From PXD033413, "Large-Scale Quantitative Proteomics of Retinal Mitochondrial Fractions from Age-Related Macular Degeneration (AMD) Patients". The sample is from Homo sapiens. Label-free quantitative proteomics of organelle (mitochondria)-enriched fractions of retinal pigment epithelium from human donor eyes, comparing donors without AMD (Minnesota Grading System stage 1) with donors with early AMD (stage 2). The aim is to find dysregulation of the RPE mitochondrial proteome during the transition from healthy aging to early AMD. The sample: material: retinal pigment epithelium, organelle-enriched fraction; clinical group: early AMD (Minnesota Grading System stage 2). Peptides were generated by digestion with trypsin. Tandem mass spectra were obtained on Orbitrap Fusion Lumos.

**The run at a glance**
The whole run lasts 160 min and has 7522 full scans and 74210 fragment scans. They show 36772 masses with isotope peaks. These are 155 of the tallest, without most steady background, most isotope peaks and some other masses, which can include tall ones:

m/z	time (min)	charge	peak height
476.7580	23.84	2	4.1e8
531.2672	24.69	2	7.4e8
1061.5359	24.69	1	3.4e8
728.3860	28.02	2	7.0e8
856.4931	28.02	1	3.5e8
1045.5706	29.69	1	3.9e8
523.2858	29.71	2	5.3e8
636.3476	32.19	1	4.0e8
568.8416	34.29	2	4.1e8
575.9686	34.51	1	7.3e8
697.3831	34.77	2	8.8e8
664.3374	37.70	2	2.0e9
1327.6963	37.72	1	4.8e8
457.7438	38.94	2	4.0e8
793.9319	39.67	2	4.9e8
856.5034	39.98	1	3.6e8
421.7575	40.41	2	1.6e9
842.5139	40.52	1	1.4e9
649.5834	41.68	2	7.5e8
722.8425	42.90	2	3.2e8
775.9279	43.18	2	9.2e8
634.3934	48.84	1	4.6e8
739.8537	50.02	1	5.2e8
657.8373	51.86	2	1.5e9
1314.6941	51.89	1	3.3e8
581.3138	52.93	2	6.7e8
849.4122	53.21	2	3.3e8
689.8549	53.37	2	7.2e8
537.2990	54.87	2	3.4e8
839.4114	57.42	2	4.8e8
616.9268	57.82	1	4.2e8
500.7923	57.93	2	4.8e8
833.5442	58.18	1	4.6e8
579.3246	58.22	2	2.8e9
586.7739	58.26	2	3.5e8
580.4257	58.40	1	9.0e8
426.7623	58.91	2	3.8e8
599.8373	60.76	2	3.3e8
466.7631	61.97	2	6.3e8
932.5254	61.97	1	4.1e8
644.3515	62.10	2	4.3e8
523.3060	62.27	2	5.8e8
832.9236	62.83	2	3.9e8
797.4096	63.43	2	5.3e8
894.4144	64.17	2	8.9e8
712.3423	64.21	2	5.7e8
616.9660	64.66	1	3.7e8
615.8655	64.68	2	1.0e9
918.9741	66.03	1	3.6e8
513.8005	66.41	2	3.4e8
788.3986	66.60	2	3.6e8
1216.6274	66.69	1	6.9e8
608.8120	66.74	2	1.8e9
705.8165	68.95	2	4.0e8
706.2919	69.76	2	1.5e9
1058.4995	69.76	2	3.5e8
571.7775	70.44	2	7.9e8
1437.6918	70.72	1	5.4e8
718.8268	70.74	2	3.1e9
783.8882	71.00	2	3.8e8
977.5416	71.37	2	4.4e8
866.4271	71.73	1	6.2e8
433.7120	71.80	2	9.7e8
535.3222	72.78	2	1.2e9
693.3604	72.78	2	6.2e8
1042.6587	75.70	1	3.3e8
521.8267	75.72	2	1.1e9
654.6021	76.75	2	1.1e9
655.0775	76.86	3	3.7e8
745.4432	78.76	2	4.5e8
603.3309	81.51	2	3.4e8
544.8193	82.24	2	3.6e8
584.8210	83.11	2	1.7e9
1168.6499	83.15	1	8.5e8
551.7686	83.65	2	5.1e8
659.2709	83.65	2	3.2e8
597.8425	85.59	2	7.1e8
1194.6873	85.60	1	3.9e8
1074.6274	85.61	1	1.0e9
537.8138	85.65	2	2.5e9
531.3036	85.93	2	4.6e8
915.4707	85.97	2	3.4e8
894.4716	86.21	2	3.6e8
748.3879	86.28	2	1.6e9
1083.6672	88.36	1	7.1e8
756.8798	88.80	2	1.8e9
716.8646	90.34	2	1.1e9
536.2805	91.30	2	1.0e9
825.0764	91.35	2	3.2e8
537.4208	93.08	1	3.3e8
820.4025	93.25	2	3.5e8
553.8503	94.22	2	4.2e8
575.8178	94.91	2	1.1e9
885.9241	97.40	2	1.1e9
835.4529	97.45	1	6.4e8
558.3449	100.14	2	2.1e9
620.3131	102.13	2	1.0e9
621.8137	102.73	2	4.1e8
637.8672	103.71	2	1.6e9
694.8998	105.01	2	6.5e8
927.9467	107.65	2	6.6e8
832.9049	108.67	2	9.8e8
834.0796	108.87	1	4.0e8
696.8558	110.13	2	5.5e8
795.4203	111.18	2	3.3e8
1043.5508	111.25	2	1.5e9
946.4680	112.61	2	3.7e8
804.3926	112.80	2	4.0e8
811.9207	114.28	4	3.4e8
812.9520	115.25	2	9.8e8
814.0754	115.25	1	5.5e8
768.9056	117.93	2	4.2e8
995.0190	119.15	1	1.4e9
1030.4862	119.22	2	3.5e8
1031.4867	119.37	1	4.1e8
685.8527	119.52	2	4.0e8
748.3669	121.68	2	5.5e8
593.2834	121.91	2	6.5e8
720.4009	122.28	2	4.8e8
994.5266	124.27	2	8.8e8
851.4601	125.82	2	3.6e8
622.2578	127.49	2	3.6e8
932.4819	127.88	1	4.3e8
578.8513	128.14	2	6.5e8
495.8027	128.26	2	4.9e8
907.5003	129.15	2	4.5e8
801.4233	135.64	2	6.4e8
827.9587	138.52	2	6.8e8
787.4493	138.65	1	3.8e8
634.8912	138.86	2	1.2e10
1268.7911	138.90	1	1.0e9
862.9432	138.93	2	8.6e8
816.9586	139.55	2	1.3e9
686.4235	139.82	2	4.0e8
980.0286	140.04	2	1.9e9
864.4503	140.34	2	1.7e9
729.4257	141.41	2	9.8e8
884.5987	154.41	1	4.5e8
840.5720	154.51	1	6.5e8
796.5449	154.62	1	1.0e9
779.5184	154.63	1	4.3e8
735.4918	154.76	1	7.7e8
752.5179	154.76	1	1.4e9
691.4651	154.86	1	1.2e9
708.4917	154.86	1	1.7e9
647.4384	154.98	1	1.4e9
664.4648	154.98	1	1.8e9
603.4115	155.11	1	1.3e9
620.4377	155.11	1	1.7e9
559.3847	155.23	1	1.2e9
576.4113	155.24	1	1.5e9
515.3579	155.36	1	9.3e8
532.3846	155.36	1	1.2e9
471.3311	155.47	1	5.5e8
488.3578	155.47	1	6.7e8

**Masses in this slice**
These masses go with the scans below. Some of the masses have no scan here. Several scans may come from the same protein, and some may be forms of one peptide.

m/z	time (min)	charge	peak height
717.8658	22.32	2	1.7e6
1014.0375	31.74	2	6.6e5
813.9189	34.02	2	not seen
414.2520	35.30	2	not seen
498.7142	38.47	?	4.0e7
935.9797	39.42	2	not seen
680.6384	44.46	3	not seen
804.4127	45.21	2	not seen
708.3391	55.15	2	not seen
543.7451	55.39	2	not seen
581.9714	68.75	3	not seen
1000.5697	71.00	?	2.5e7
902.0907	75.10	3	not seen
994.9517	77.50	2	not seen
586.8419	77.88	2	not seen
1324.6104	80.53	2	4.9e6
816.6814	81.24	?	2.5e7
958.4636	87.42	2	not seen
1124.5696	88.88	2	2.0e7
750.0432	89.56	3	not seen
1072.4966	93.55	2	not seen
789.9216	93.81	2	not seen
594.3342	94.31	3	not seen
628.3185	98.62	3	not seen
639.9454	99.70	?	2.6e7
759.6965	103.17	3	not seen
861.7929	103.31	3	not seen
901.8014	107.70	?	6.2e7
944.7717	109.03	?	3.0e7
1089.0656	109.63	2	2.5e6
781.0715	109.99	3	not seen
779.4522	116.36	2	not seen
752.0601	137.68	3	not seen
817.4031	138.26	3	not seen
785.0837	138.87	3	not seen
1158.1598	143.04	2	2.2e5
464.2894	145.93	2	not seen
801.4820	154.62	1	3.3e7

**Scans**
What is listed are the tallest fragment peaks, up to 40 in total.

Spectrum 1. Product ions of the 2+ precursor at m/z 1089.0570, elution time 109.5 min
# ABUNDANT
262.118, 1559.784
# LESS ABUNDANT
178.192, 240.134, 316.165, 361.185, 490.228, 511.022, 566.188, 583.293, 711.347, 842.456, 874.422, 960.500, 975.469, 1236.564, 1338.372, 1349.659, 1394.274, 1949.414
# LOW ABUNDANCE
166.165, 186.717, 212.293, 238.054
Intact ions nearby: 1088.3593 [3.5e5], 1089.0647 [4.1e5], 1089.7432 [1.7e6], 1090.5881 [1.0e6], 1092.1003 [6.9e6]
Ion assignments: 262.118 b2; 361.185 b3; 490.228 b4; 583.293 y4; 711.347 y5; 874.422 y6; 975.469 y7; 1236.564 y9; 1349.659 y10; 1559.784 y12
Best candidate: FNVEKPLIFNTYQC(+57.02)YLK [0.99]

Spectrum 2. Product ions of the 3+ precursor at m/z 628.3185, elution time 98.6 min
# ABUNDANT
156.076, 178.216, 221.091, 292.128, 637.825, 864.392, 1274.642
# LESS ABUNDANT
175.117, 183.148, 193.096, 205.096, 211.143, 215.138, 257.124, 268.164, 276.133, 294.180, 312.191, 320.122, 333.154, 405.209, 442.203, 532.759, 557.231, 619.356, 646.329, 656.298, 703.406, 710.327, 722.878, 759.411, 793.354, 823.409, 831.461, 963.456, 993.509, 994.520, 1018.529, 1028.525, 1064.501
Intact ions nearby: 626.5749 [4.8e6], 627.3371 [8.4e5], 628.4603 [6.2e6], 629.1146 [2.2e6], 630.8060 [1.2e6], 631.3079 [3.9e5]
Ion assignments: 156.076 y1; 183.148 internal-LP-28; 193.096 y3(2+); 205.096 internal-FG; 211.143 internal-LP; 215.138 internal-IT; 221.091 b2; 257.124 y2; 268.164 internal-GLP; 276.133 internal-GAF; 292.128 b3; 294.180 internal-PIT-18; 312.191 internal-PIT; 333.154 internal-GAFG; 442.203 y4; 532.759 y10(2+); 557.231 y5; 619.356 internal-PITVAH; 637.825 y12(2+); 656.298 y6; 722.878 y14(2+); 793.354 y7; 823.409 y16-17(2+); 864.392 y8; 963.456 y9; 1064.501 y10; 1274.642 y12
Best candidate: YGAFGLPITVAHVDGQTH [0.99]

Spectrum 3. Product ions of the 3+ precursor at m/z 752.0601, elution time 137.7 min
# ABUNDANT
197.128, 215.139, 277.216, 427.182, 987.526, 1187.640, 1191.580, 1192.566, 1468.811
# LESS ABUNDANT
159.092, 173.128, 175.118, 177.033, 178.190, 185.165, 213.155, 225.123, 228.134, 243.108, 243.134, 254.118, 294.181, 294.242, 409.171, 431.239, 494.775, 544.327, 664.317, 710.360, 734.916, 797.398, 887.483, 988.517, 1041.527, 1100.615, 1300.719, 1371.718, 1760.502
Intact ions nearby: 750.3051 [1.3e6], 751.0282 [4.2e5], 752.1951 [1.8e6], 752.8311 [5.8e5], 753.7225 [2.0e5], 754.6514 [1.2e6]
Ion assignments: 215.139 a2; 225.123 b2-18; 228.134 internal-VQ; 243.108 internal-QN; 243.134 b2; 294.181 y2; 427.182 b4-18; 431.239 y3; 544.327 y4; 734.916 y13(2+); 987.526 y8; 1100.615 y9; 1187.640 y10; 1300.719 y11; 1468.811 y13
Best candidate: ELSDVQNPAISITENVLHFK [0.90]

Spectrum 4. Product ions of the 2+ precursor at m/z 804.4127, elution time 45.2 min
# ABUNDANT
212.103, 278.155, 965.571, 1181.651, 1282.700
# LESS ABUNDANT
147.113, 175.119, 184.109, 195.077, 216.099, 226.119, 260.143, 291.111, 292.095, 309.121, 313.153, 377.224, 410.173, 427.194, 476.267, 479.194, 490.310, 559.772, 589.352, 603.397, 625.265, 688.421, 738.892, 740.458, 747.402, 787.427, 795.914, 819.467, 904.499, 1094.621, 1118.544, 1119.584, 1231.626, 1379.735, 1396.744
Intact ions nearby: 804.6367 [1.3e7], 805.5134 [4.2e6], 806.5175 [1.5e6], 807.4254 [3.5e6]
Ion assignments: 147.113 y1; 184.109 a2; 195.077 b2-17; 212.103 b2; 216.099 internal-NT; 278.155 y2; 309.121 b3-17; 313.153 internal-PNT; 377.224 y3; 410.173 b4-17; 427.194 b4; 476.267 internal-PQHL; 490.310 y4; 559.772 b10(2+); 589.352 internal-PQHLL; 603.397 y5; 625.265 b6-18; 688.421 internal-PQHLLV; 738.892 y13-17(2+); 740.458 y6; 747.402 y13(2+); 795.914 parent-17(2+); 965.571 y8; 1094.621 y9; 1118.544 b10; 1181.651 y10; 1231.626 b11; 1282.700 y11; 1379.735 y12-17; 1396.744 y12
Best candidate: NPNTSEPQHLLVMK [0.99]

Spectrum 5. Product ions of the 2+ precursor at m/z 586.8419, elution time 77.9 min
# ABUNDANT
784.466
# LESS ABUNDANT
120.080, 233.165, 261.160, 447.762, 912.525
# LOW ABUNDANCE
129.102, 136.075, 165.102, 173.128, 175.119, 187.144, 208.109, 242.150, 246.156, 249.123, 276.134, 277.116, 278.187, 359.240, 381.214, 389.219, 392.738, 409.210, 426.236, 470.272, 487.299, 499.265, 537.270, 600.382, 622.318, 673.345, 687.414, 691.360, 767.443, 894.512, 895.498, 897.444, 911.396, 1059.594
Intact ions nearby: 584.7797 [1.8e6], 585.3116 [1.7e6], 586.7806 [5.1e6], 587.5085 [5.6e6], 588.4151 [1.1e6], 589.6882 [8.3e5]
Ion assignments: 120.080 imm(F); 175.119 y1; 233.165 a2; 242.150 internal-IQ; 246.156 y2; 261.160 b2; 276.134 internal-FQ; 359.240 y3; 389.219 b3; 392.738 y7(2+); 426.236 internal-QPSI; 447.762 y8-18(2+); 470.272 y4-17; 487.299 y4; 600.382 y5; 687.414 y6; 767.443 y7-17; 784.466 y7; 894.512 y8-18; 895.498 y8-17; 912.525 y8; 1059.594 y9
Best candidate: LFQPSIQLAR [0.99]

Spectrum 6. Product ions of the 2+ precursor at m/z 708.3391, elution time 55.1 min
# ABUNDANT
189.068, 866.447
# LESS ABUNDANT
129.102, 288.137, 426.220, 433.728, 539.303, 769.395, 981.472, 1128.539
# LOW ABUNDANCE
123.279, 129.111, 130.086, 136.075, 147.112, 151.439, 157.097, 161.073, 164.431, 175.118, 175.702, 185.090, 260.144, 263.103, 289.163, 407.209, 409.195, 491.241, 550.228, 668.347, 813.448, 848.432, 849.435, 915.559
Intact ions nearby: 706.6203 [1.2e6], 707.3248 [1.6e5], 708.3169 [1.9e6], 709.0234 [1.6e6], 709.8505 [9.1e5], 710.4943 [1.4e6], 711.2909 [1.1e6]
Ion assignments: 129.102 internal-GV-28; 157.097 internal-GV; 161.073 a2; 175.118 y1; 189.068 b2; 260.144 a3; 263.103 internal-FD; 288.137 b3; 289.163 y2; 409.195 y3-17; 426.220 y3; 433.728 y7(2+); 491.241 y8(2+); 539.303 y4; 550.228 b5; 668.347 y5; 769.395 y6; 848.432 y7-18; 866.447 y7; 981.472 y8; 1128.539 y9
Best candidate: MGVFDPTEIHNR [0.99]

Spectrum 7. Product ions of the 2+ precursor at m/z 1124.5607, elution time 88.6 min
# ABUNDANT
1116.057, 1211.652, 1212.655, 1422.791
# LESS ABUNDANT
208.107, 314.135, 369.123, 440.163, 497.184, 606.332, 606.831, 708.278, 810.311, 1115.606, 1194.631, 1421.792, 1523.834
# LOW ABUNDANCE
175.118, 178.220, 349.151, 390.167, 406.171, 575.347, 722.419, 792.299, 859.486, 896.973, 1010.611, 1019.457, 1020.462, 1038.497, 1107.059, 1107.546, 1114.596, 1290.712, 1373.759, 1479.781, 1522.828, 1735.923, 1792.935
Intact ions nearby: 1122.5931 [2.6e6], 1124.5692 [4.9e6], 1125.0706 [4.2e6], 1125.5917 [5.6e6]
Ion assignments: 175.118 y1; 208.107 b2-18; 314.135 internal-PDT; 369.123 b3-17; 440.163 b4-17; 497.184 b5-17; 575.347 y5; 606.332 y11(2+); 708.278 b7-18; 722.419 y6; 810.311 b8-17; 859.486 y7; 1019.457 b10-18; 1020.462 b10-17; 1114.596 y10; 1116.057 parent-17(2+); 1194.631 y11-17; 1211.652 y11; 1421.792 y13; 1522.828 y14
Best candidate: QPC(+57.02)AGPDTPIPPASHFSLSLR [0.90]

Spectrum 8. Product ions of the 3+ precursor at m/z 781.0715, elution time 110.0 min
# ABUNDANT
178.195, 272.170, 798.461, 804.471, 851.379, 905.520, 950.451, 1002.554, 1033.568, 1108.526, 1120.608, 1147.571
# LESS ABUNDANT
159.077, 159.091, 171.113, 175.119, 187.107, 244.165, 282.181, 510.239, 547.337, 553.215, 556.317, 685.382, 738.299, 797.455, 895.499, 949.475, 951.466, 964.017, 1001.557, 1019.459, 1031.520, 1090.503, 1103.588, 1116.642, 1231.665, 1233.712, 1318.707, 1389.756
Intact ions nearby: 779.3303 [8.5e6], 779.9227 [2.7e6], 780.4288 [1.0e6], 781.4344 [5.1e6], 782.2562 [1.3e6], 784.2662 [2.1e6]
Ion assignments: 159.077 internal-SA; 159.091 imm(W); 175.119 y1; 187.107 internal-VS; 272.170 y2; 510.239 b10-18(2+); 547.337 y4; 553.215 b4; 738.299 b7; 804.471 y7; 851.379 b8; 905.520 y8; 950.451 b9; 1019.459 b10-18; 1033.568 y9; 1090.503 b11-18; 1103.588 y10-17; 1108.526 b11; 1120.608 y10; 1233.712 y11
Best candidate: NDWHGGAIVSALSQTGSLFKPR [0.99]

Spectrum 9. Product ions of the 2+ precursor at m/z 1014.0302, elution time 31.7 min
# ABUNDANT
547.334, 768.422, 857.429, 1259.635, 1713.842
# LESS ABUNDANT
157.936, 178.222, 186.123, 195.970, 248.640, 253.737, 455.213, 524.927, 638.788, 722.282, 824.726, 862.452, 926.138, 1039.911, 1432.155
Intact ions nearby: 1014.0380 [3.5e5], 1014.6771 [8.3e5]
Ion assignments: 186.123 b2; 455.213 internal-PIED; 547.334 y4; 768.422 b7; 857.429 y15(2+); 1259.635 y11; 1713.842 y15
Best candidate: GKKPIEDPANDTVDFPKR [0.60]

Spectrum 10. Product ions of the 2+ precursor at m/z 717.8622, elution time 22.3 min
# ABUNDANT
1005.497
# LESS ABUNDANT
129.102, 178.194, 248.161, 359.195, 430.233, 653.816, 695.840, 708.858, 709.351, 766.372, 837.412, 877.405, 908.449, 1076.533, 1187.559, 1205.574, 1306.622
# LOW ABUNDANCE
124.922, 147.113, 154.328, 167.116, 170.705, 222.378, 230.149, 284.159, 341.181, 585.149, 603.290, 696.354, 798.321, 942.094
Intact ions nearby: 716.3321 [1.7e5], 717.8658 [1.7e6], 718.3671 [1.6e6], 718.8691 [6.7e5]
Ion assignments: 129.102 y1-18; 147.113 y1; 230.149 b2; 248.161 y2; 341.181 b3-18; 359.195 b3; 430.233 b4; 603.290 y12(2+); 653.816 y13(2+); 708.858 parent-18(2+); 709.351 parent-17(2+); 766.372 y7; 837.412 y8; 908.449 y9; 1005.497 y10; 1076.533 y11; 1187.559 b12; 1205.574 y12; 1306.622 y13
Best candidate: KTEAPAAPAAQETK, carrying a sodium ion in place of a proton (+21.982 Da) at an undetermined site [0.90]

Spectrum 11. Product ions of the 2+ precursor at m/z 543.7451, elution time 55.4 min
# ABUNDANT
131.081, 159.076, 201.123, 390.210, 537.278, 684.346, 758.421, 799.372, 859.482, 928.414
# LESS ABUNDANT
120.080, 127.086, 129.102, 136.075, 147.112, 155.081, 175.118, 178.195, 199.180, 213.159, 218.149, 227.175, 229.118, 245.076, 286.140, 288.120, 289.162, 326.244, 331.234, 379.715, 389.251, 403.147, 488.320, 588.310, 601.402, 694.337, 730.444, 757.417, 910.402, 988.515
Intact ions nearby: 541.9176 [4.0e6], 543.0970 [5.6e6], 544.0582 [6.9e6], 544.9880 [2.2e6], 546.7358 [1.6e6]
Ion assignments: 120.080 imm(F); 131.081 a2; 159.076 b2; 175.118 y1; 245.076 internal-ED; 288.120 b3; 289.162 y3; 390.210 y4; 403.147 b4; 537.278 y5; 684.346 y6; 799.372 y7; 910.402 y8-18; 928.414 y8
Best candidate: SAEDFFTGGR [0.99]

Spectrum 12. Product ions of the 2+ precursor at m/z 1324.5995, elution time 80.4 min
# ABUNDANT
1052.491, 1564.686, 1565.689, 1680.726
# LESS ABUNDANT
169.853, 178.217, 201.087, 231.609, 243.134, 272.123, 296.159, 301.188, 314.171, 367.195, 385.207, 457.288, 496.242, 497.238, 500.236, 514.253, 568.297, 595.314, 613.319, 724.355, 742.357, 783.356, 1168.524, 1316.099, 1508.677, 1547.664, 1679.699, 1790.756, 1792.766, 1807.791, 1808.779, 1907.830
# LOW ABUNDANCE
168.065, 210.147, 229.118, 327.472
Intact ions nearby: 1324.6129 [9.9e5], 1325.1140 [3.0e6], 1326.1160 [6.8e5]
Ion assignments: 201.087 internal-AE; 229.118 internal-EV; 243.134 b2; 272.123 internal-AAE; 296.159 b3-18; 301.188 y3; 314.171 b3; 367.195 b4-18; 385.207 b4; 457.288 y4; 496.242 b5-18; 514.253 b5; 595.314 b6-18; 613.319 b6; 724.355 b7-18; 742.357 b7; 1052.491 y9; 1316.099 parent-17(2+); 1547.664 y14-17; 1564.686 y14; 1565.689 y14 M+1; 1679.699 y15; 1790.756 y16-17; 1807.791 y16
Best candidate: ELAAEVEVQDGPNEDGEMFMRPGK [0.99]

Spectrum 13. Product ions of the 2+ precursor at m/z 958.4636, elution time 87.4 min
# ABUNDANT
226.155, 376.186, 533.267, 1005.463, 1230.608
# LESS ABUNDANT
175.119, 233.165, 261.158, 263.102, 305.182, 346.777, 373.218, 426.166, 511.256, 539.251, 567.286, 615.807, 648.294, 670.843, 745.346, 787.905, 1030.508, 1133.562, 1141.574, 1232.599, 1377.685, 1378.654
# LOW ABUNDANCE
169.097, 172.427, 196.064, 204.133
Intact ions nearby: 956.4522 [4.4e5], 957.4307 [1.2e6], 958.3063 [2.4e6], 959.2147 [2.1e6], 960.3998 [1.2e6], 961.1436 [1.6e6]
Ion assignments: 175.119 y1; 226.155 internal-PK; 233.165 a2; 261.158 b2; 263.102 internal-FD; 376.186 b3; 426.166 internal-FDY; 511.256 a4; 533.267 y5; 539.251 b4; 567.286 y10(2+); 615.807 y11(2+); 648.294 y6; 745.346 y7; 1005.463 y9; 1133.562 y10; 1230.608 y11; 1377.685 y12
Best candidate: LFDYFPKPYPN(+0.98)SEAAR [0.99]

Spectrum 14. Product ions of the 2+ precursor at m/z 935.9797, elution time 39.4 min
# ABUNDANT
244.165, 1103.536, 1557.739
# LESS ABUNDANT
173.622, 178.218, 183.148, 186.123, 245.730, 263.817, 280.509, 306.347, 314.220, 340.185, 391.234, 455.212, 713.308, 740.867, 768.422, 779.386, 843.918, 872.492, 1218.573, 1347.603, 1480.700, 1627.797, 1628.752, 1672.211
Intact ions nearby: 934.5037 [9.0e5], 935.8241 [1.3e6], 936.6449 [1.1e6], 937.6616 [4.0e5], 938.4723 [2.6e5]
Ion assignments: 186.123 b2; 244.165 y2; 314.220 b3; 340.185 internal-PIE; 391.234 y3; 455.212 internal-PIED; 740.867 b14(2+); 768.422 b7; 779.386 y14(2+); 1103.536 y10; 1218.573 y11; 1347.603 y12; 1557.739 y14; 1627.797 b15
Best candidate: GKKPIEDPANDTVDFPK [0.90]

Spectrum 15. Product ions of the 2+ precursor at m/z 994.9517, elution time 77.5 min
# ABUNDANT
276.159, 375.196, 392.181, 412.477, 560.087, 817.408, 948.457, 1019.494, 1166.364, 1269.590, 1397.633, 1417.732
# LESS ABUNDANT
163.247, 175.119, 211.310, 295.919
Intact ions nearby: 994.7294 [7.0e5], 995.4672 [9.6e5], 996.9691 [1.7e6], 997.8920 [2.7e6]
Ion assignments: 175.119 y1; 392.181 b3; 817.408 y8; 948.457 y9; 1019.494 y10; 1269.590 y12; 1397.633 y13
Best candidate: YLDAEQSYAMAVEAGQSR [0.90]

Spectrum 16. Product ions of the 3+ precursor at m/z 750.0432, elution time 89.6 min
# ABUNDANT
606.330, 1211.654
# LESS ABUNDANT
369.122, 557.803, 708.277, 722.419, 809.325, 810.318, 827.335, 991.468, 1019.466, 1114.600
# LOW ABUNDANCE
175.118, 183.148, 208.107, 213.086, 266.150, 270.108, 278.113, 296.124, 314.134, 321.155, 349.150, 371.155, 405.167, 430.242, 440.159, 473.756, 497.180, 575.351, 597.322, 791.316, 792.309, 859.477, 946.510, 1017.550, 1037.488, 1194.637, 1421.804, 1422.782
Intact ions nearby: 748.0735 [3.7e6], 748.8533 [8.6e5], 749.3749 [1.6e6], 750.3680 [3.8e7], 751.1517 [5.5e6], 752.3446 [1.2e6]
Same neutral mass as scan 7, at another charge. The peaks in common include that scan's y1, y5, y6, y7, y10, y11 and y11(2+).
Ion assignments: 175.118 y1; 208.107 b2-18; 213.086 internal-PD; 266.150 internal-PPA; 270.108 internal-GPD; 296.124 internal-PDT-18; 314.134 internal-PDT; 369.122 b3-17; 371.155 internal-GPDT; 430.242 y7(2+); 440.159 b4-17; 473.756 y8(2+); 497.180 b5-17; 557.803 y10(2+); 575.351 y5; 597.322 y11-18(2+); 606.330 y11(2+); 708.277 b7-18; 722.419 y6; 809.325 b8-18; 827.335 b8; 859.477 y7; 946.510 y8; 1017.550 y9; 1019.466 b10-18; 1114.600 y10; 1211.654 y11
Best candidate: QPC(+57.02)AGPDTPIPPASHFSLSLR [0.90]

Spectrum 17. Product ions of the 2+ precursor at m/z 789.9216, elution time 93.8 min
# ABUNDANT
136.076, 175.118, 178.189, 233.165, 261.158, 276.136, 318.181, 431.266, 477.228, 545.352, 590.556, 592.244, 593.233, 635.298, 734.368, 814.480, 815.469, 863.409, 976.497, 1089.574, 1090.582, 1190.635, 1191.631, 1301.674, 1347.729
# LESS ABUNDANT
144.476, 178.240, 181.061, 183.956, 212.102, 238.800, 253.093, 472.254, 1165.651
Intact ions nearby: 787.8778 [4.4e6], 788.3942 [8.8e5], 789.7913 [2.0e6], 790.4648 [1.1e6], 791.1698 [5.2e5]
Ion assignments: 233.165 a2; 261.158 b2; 276.136 internal-FQ; 472.254 b4-18; 477.228 y4; 635.298 y6; 734.368 y7; 863.409 y8; 976.497 y9; 1089.574 y10; 1090.582 y10 M+1; 1190.635 y11; 1301.674 y12-17
Best candidate: IFQTLLEVSASQDK [0.99]

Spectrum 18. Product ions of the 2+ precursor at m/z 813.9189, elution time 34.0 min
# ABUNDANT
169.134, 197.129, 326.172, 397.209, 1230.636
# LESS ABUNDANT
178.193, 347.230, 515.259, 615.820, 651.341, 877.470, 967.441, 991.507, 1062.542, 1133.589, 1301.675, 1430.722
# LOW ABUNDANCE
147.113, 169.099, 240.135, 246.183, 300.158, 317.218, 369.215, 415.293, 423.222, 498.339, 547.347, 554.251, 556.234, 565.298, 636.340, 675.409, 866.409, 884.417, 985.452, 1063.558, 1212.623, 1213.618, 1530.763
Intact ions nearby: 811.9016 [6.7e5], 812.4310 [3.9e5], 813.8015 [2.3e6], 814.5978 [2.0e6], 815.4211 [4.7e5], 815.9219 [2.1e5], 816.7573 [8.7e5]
Ion assignments: 147.113 y1; 169.099 internal-AP; 169.134 a2; 197.129 b2; 240.135 internal-APA; 246.183 y2; 300.158 internal-VEA; 326.172 b3; 347.230 y3; 369.215 a4; 397.209 b4; 547.347 y5; 556.234 internal-PAANSD; 565.298 b6; 615.820 y12(2+); 636.340 b7; 651.341 y13(2+); 675.409 y6; 877.470 y8; 991.507 y9; 1062.542 y10; 1133.589 y11; 1212.623 y12-18; 1213.618 y12-17; 1230.636 y12; 1301.675 y13; 1430.722 y14
Best candidate: PVEAPAANSDQTVTVK [0.99]

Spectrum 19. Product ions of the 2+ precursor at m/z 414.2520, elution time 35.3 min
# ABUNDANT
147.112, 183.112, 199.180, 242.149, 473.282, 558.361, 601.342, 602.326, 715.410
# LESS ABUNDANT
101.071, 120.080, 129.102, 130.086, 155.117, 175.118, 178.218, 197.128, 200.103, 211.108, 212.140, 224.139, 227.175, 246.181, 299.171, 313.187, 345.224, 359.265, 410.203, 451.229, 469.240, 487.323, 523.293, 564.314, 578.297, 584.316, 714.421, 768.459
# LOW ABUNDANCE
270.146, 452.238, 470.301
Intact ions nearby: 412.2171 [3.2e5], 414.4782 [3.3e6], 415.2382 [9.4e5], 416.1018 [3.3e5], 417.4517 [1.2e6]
Ion assignments: 101.071 imm(Q); 129.102 y1-18; 130.086 y1-17; 147.112 y1; 242.149 a3; 246.181 y2; 270.146 b3; 299.171 internal-VAQ; 313.187 internal-AQL; 359.265 y3; 451.229 b5-18; 469.240 b5; 470.301 y4-17; 487.323 y4; 558.361 y5; 564.314 b6-18
Best candidate: ST(-18.01)VAQLVK [0.45] / S(-18.01)TVAQLVK [0.45]
Too few site-determining ions to place the modification firmly.

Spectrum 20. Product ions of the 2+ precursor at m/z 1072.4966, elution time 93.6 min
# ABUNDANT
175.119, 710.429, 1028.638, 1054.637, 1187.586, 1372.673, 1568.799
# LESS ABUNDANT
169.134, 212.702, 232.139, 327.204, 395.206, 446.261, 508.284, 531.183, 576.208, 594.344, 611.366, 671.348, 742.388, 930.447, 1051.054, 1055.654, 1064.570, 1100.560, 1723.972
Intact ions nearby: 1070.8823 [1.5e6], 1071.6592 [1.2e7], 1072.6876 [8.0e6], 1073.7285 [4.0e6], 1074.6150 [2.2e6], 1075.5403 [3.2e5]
Ion assignments: 175.119 y1; 232.139 y2; 395.206 y3; 508.284 y4; 576.208 b6; 671.348 y5; 742.388 y6; 930.447 y8; 1100.560 y10; 1187.586 y11; 1372.673 y13; 1568.799 y15
Best candidate: AADM(+15.99)GNPVGQSGLGMAYLYGR [0.99]

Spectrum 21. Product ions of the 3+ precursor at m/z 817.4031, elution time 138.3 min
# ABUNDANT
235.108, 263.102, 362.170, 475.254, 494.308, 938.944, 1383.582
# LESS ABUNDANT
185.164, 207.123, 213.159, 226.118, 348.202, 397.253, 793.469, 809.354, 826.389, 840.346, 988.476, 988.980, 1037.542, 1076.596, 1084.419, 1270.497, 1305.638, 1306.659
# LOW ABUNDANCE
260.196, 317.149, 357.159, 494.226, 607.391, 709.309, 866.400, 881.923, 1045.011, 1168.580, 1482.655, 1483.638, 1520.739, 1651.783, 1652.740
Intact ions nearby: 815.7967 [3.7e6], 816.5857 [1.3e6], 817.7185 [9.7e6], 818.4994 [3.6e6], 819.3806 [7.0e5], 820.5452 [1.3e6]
Ion assignments: 185.164 internal-VL-28; 213.159 internal-VL; 226.118 internal-PQ; 235.108 a2; 260.196 y2; 263.102 b2; 348.202 internal-IPH; 357.159 internal-PQM; 362.170 b3; 397.253 y3; 475.254 b4; 494.308 y4; 607.391 y5; 709.309 internal-PQMSQH; 793.469 y6; 826.389 y13(2+); 938.944 y15(2+); 988.476 y16(2+); 988.980 y16(2+) M+1; 1037.542 y8; 1045.011 y17(2+); 1168.580 y9; 1305.638 y10; 1520.739 y12; 1651.783 y13
Best candidate: DFVLVPQMSQHMEDWIPHLK [0.99]

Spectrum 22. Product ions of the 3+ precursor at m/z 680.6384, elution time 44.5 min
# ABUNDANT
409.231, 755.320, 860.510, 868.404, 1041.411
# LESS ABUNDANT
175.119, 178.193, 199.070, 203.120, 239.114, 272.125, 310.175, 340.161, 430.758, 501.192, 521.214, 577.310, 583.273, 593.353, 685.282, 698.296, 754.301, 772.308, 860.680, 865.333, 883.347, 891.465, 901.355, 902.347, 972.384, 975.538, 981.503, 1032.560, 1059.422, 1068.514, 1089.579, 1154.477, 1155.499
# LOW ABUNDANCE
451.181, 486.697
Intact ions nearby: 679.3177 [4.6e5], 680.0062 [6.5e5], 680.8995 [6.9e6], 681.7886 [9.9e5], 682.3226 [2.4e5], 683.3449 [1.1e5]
Ion assignments: 239.114 b2; 310.175 y2; 340.161 b3; 451.181 b8(2+); 486.697 b9(2+); 521.214 b10-18(2+); 583.273 y5; 685.282 b6; 698.296 y6; 754.301 b7-18; 755.320 y7; 772.308 b7; 868.404 y8; 883.347 b8-18; 901.355 b8; 972.384 b9; 981.503 y9; 1041.411 b10-18; 1059.422 b10; 1068.514 y10; 1154.477 b11-18
Best candidate: THTDTESEASILGDSGEYK [0.99]

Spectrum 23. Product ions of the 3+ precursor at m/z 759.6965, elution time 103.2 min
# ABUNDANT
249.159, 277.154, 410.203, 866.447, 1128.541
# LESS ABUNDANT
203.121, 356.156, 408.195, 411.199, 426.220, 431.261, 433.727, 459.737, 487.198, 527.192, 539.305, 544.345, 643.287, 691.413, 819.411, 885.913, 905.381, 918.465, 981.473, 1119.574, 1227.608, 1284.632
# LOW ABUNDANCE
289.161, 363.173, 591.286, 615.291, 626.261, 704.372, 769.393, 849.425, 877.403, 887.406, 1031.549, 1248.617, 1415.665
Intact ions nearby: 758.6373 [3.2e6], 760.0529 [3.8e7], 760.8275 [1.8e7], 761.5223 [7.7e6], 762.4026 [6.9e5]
Against scan 6, the neutral mass is about 861.40 Da heavier. The peaks in common include that scan's y2, y3, y4, y6, y7, y7(2+), y8 and y9.
Ion assignments: 249.159 a2; 277.154 b2; 289.161 y2; 356.156 internal-PSGN; 408.195 b3; 426.220 y3; 433.727 y7(2+); 487.198 internal-PSGNM; 539.305 y4; 769.393 y6; 849.425 y7-17; 866.447 y7; 877.403 y16-17(2+); 885.913 y16(2+); 981.473 y8; 1128.541 y9; 1227.608 y10; 1284.632 y11; 1415.665 y12
Best candidate: YIMVPSGNMGVFDPTEIHNR [0.99]

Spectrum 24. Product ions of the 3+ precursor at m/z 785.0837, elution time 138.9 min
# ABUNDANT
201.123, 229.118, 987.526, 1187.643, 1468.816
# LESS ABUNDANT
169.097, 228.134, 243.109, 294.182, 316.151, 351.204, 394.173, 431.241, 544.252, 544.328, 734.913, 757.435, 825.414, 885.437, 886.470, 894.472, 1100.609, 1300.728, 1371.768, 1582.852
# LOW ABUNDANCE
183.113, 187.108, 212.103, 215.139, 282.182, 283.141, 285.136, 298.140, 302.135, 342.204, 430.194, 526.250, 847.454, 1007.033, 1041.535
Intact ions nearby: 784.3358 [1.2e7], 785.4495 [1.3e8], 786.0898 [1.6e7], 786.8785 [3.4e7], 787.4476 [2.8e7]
Compared with scan 3, the neutral mass is about 99.07 Da heavier. Shared peaks include scan 3's y3, y4, y8, y9, y10, y11, y13 and y13(2+). Moved by the same mass: that scan's b2 to 342.204 (b3 here).
Ion assignments: 169.097 internal-PA; 201.123 a2; 212.103 internal-NP; 215.139 internal-IT; 228.134 internal-VQ; 229.118 b2; 243.109 internal-QN; 282.182 internal-PAI; 283.141 internal-NPA; 285.136 internal-HF; 294.182 y2; 298.140 internal-LSD-18; 302.135 internal-SDV; 316.151 internal-LSD; 342.204 b3; 430.194 internal-SDVQ; 431.241 y3; 526.250 b5-18; 544.328 y4; 734.913 y13(2+); 757.435 y6; 847.454 y15-17(2+); 885.437 b8; 886.470 y7; 987.526 y8; 1100.609 y9; 1187.643 y10; 1300.728 y11; 1371.768 y12; 1468.816 y13; 1582.852 y14
Best candidate: VELSDVQNPAISITENVLHFK [0.99]

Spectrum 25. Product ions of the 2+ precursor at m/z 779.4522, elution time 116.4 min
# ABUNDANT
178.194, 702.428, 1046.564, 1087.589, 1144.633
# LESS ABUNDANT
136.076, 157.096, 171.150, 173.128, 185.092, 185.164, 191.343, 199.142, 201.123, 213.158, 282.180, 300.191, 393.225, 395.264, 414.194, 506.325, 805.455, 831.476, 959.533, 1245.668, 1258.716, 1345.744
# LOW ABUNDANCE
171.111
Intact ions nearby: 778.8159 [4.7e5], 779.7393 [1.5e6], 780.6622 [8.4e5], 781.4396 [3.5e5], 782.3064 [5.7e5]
Ion assignments: 173.128 internal-IS-28; 185.164 a2; 201.123 internal-IS; 213.158 b2; 282.180 b3-18; 300.191 b3; 393.225 y3; 395.264 b4-18; 702.428 y6; 831.476 y7; 959.533 y8; 1046.564 y9; 1258.716 y11; 1345.744 y12
Best candidate: VISLVSQEPVLFAR [0.99]

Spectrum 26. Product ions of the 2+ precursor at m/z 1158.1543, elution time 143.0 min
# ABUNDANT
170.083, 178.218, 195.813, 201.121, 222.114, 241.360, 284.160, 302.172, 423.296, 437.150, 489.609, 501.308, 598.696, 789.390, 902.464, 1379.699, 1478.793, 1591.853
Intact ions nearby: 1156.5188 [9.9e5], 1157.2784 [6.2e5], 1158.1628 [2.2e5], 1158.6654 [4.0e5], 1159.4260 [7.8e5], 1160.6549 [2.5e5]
Ion assignments: 201.121 b2; 284.160 b3-18; 302.172 b3; 423.296 internal-LPVI; 501.308 y5; 789.390 y7; 902.464 y8; 1379.699 y12; 1478.793 y13; 1591.853 y14
Best candidate: SITLPVILVNSYLIC(+57.02)QGPLSK [0.90]

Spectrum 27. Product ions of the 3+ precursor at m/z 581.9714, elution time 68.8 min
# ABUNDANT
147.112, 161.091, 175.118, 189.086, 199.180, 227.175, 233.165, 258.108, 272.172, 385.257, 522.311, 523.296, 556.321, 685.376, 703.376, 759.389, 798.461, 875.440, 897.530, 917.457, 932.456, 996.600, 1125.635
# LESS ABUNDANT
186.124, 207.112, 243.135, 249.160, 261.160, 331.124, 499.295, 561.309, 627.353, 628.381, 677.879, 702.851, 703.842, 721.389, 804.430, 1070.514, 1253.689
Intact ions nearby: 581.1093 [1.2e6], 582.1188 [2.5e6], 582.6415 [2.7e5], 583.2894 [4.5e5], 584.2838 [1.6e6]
Ion assignments: 161.091 a2; 175.118 y1; 189.086 b2; 258.108 internal-GAE; 272.172 y2; 385.257 y3; 522.311 y4; 627.353 y11(2+); 677.879 y12(2+); 685.376 y5; 721.389 y13(2+); 798.461 y6; 897.530 y7; 996.600 y8; 1125.635 y9; 1253.689 y11
Best candidate: TSNSTGAEVVLYHLPR [0.99]

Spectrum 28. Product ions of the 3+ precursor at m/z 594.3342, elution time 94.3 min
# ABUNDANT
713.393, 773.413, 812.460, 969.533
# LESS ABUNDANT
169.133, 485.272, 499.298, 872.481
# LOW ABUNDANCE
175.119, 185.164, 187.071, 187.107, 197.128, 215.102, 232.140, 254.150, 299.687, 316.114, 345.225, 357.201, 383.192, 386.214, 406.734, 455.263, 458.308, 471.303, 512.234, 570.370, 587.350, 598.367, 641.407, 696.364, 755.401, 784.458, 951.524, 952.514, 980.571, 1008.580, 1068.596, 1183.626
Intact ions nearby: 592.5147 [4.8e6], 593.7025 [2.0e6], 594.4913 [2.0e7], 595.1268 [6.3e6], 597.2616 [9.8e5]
Ion assignments: 169.133 internal-VP-28; 175.119 y1; 187.071 internal-GE; 187.107 internal-VD-28; 197.128 internal-VP; 215.102 internal-VD; 232.140 y2; 254.150 internal-PVG; 299.687 b6(2+); 316.114 internal-GEE; 345.225 y3; 357.201 b7(2+); 383.192 internal-PVGE; 386.214 b4; 406.734 b8(2+); 455.263 b9(2+); 458.308 y4; 471.303 a5; 485.272 y9(2+); 499.298 b5; 512.234 internal-PVGEE; 570.370 a6; 587.350 y5; 598.367 b6; 696.364 b7-17; 713.393 b7; 755.401 y7-18; 773.413 y7; 812.460 b8; 872.481 y8; 951.524 y9-18; 952.514 y9-17; 969.533 y9; 1008.580 b10; 1068.596 y10; 1183.626 y11
Best candidate: RTGAIVDVPVGEELLGR [0.99]

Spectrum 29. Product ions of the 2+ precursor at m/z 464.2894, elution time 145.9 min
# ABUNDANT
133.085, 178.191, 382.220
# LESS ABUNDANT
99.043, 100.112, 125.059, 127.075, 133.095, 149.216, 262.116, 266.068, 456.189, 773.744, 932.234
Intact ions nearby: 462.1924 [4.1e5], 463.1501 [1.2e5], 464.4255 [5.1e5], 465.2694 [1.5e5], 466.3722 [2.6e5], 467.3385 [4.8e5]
Ion assignments: nothing assigned
Best candidate: not identified

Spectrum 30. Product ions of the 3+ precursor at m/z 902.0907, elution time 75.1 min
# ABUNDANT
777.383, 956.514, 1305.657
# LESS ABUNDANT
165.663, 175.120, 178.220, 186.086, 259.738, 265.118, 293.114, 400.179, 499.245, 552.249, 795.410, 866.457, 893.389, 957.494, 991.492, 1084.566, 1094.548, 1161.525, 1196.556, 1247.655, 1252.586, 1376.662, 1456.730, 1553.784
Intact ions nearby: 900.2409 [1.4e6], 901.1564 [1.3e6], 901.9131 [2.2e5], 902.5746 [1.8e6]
Ion assignments: 175.120 y1; 265.118 a2; 293.114 b2; 777.383 y14(2+); 1094.548 y10; 1456.730 y13; 1553.784 y14
Best candidate: YEAC(+57.02)LSLEGQPPHQGQC(+57.02)VAFVTGR [0.60]

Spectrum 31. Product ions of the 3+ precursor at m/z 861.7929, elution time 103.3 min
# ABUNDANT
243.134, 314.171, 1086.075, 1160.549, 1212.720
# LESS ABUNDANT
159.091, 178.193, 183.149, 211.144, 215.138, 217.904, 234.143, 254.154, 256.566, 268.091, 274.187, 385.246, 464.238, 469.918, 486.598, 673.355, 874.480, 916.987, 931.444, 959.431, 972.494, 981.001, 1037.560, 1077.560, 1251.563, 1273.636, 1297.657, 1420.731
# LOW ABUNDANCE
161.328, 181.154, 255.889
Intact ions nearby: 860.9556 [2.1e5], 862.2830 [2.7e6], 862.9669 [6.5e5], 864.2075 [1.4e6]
Ion assignments: 183.149 internal-PL-28; 211.144 internal-PL; 215.138 a2; 234.143 y2; 243.134 b2; 314.171 b3; 464.238 y4; 874.480 y8; 972.494 y17-17(2+); 981.001 y17(2+); 1037.560 y18(2+); 1077.560 y19-17(2+); 1086.075 y19(2+); 1212.720 y11
Best candidate: LEAVPLEFGDYHPLKPITVTESK [0.90]

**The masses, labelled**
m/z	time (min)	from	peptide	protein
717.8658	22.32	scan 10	KTEAPAAPAAQETK with a sodium ion in place of a proton (+21.982 Da) (unlocalised)	BASP1
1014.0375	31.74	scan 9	GKKPIEDPANDTVDFPKR (uncertain)	CTNND1, if the peptide is right
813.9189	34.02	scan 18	PVEAPAANSDQTVTVK	BASP1
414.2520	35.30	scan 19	ST(-18.01)VAQLVK (site uncertain)	ATP5F1A
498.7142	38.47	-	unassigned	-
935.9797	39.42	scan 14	GKKPIEDPANDTVDFPK	CTNND1
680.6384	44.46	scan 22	THTDTESEASILGDSGEYK	PTRH2
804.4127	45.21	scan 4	NPNTSEPQHLLVMK	ATP1A1
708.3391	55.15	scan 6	MGVFDPTEIHNR	CNIH4
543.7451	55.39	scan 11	SAEDFFTGGR	SLC5A5
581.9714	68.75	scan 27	TSNSTGAEVVLYHLPR	RMC1
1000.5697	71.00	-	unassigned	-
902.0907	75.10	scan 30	YEAC(+57.02)LSLEGQPPHQGQC(+57.02)VAFVTGR (uncertain)	LRIT2, if the peptide is right
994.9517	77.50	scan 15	YLDAEQSYAMAVEAGQSR	RMC1
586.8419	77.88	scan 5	LFQPSIQLAR	GGT1 (or a close relative)
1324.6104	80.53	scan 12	ELAAEVEVQDGPNEDGEMFMRPGK	CYC1
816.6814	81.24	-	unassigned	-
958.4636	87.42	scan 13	LFDYFPKPYPN(+0.98)SEAAR	CYC1
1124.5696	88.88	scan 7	QPC(+57.02)AGPDTPIPPASHFSLSLR	INPP5K
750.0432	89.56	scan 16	QPC(+57.02)AGPDTPIPPASHFSLSLR	INPP5K
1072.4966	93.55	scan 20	AADM(+15.99)GNPVGQSGLGMAYLYGR	SEL1L
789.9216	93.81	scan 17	IFQTLLEVSASQDK	DENND11
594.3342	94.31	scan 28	RTGAIVDVPVGEELLGR	ATP5F1A
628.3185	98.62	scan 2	YGAFGLPITVAHVDGQTH	GSTK1
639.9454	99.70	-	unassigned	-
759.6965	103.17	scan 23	YIMVPSGNMGVFDPTEIHNR	CNIH4
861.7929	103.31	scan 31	LEAVPLEFGDYHPLKPITVTESK	VPS35L
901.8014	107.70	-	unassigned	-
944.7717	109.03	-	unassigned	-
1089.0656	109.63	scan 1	FNVEKPLIFNTYQC(+57.02)YLK	PRODH
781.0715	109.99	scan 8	NDWHGGAIVSALSQTGSLFKPR	DAP3
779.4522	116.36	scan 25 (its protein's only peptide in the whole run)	VISLVSQEPVLFAR	ABCB9 (rests on one peptide)
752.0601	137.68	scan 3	ELSDVQNPAISITENVLHFK	HACD3
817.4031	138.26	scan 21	DFVLVPQMSQHMEDWIPHLK	EPHX2
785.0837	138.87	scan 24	VELSDVQNPAISITENVLHFK	HACD3
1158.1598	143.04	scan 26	SITLPVILVNSYLIC(+57.02)QGPLSK	LRIT2
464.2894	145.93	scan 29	unassigned	-
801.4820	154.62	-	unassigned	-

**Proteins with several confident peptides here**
- Scans 3 and 24: 2 peptides of Very-long-chain (3R)-3-hydroxyacyl-CoA dehydratase 3 (HACD3, Q9P035). These scans cover residues 23-43 of its 362 residues.
- Scans 6 and 23: 2 peptides of Protein cornichon homolog 4 (CNIH4, Q9P003). These scans cover residues 85-104 of its 139 residues.
- Scans 10 and 18: 2 peptides of Brain acid soluble protein 1 (BASP1, P80723). These scans cover residues 150-163 and 211-226 of its 227 residues.
- Scans 12 and 13: 2 peptides of Cytochrome c1, heme protein, mitochondrial (CYC1, P08574). These scans cover residues 147-186 of its 325 residues.
- Scans 15 and 27: 2 peptides of Regulator of MON1-CCZ1 complex (RMC1, Q96DM3). These scans cover residues 233-248 and 423-440 of its 657 residues.
- Scans 19 and 28: 2 peptides of ATP synthase F(1) complex subunit alpha, mitochondrial (ATP5F1A, P25705). These scans cover residues 133-149 and 254-261 of its 553 residues.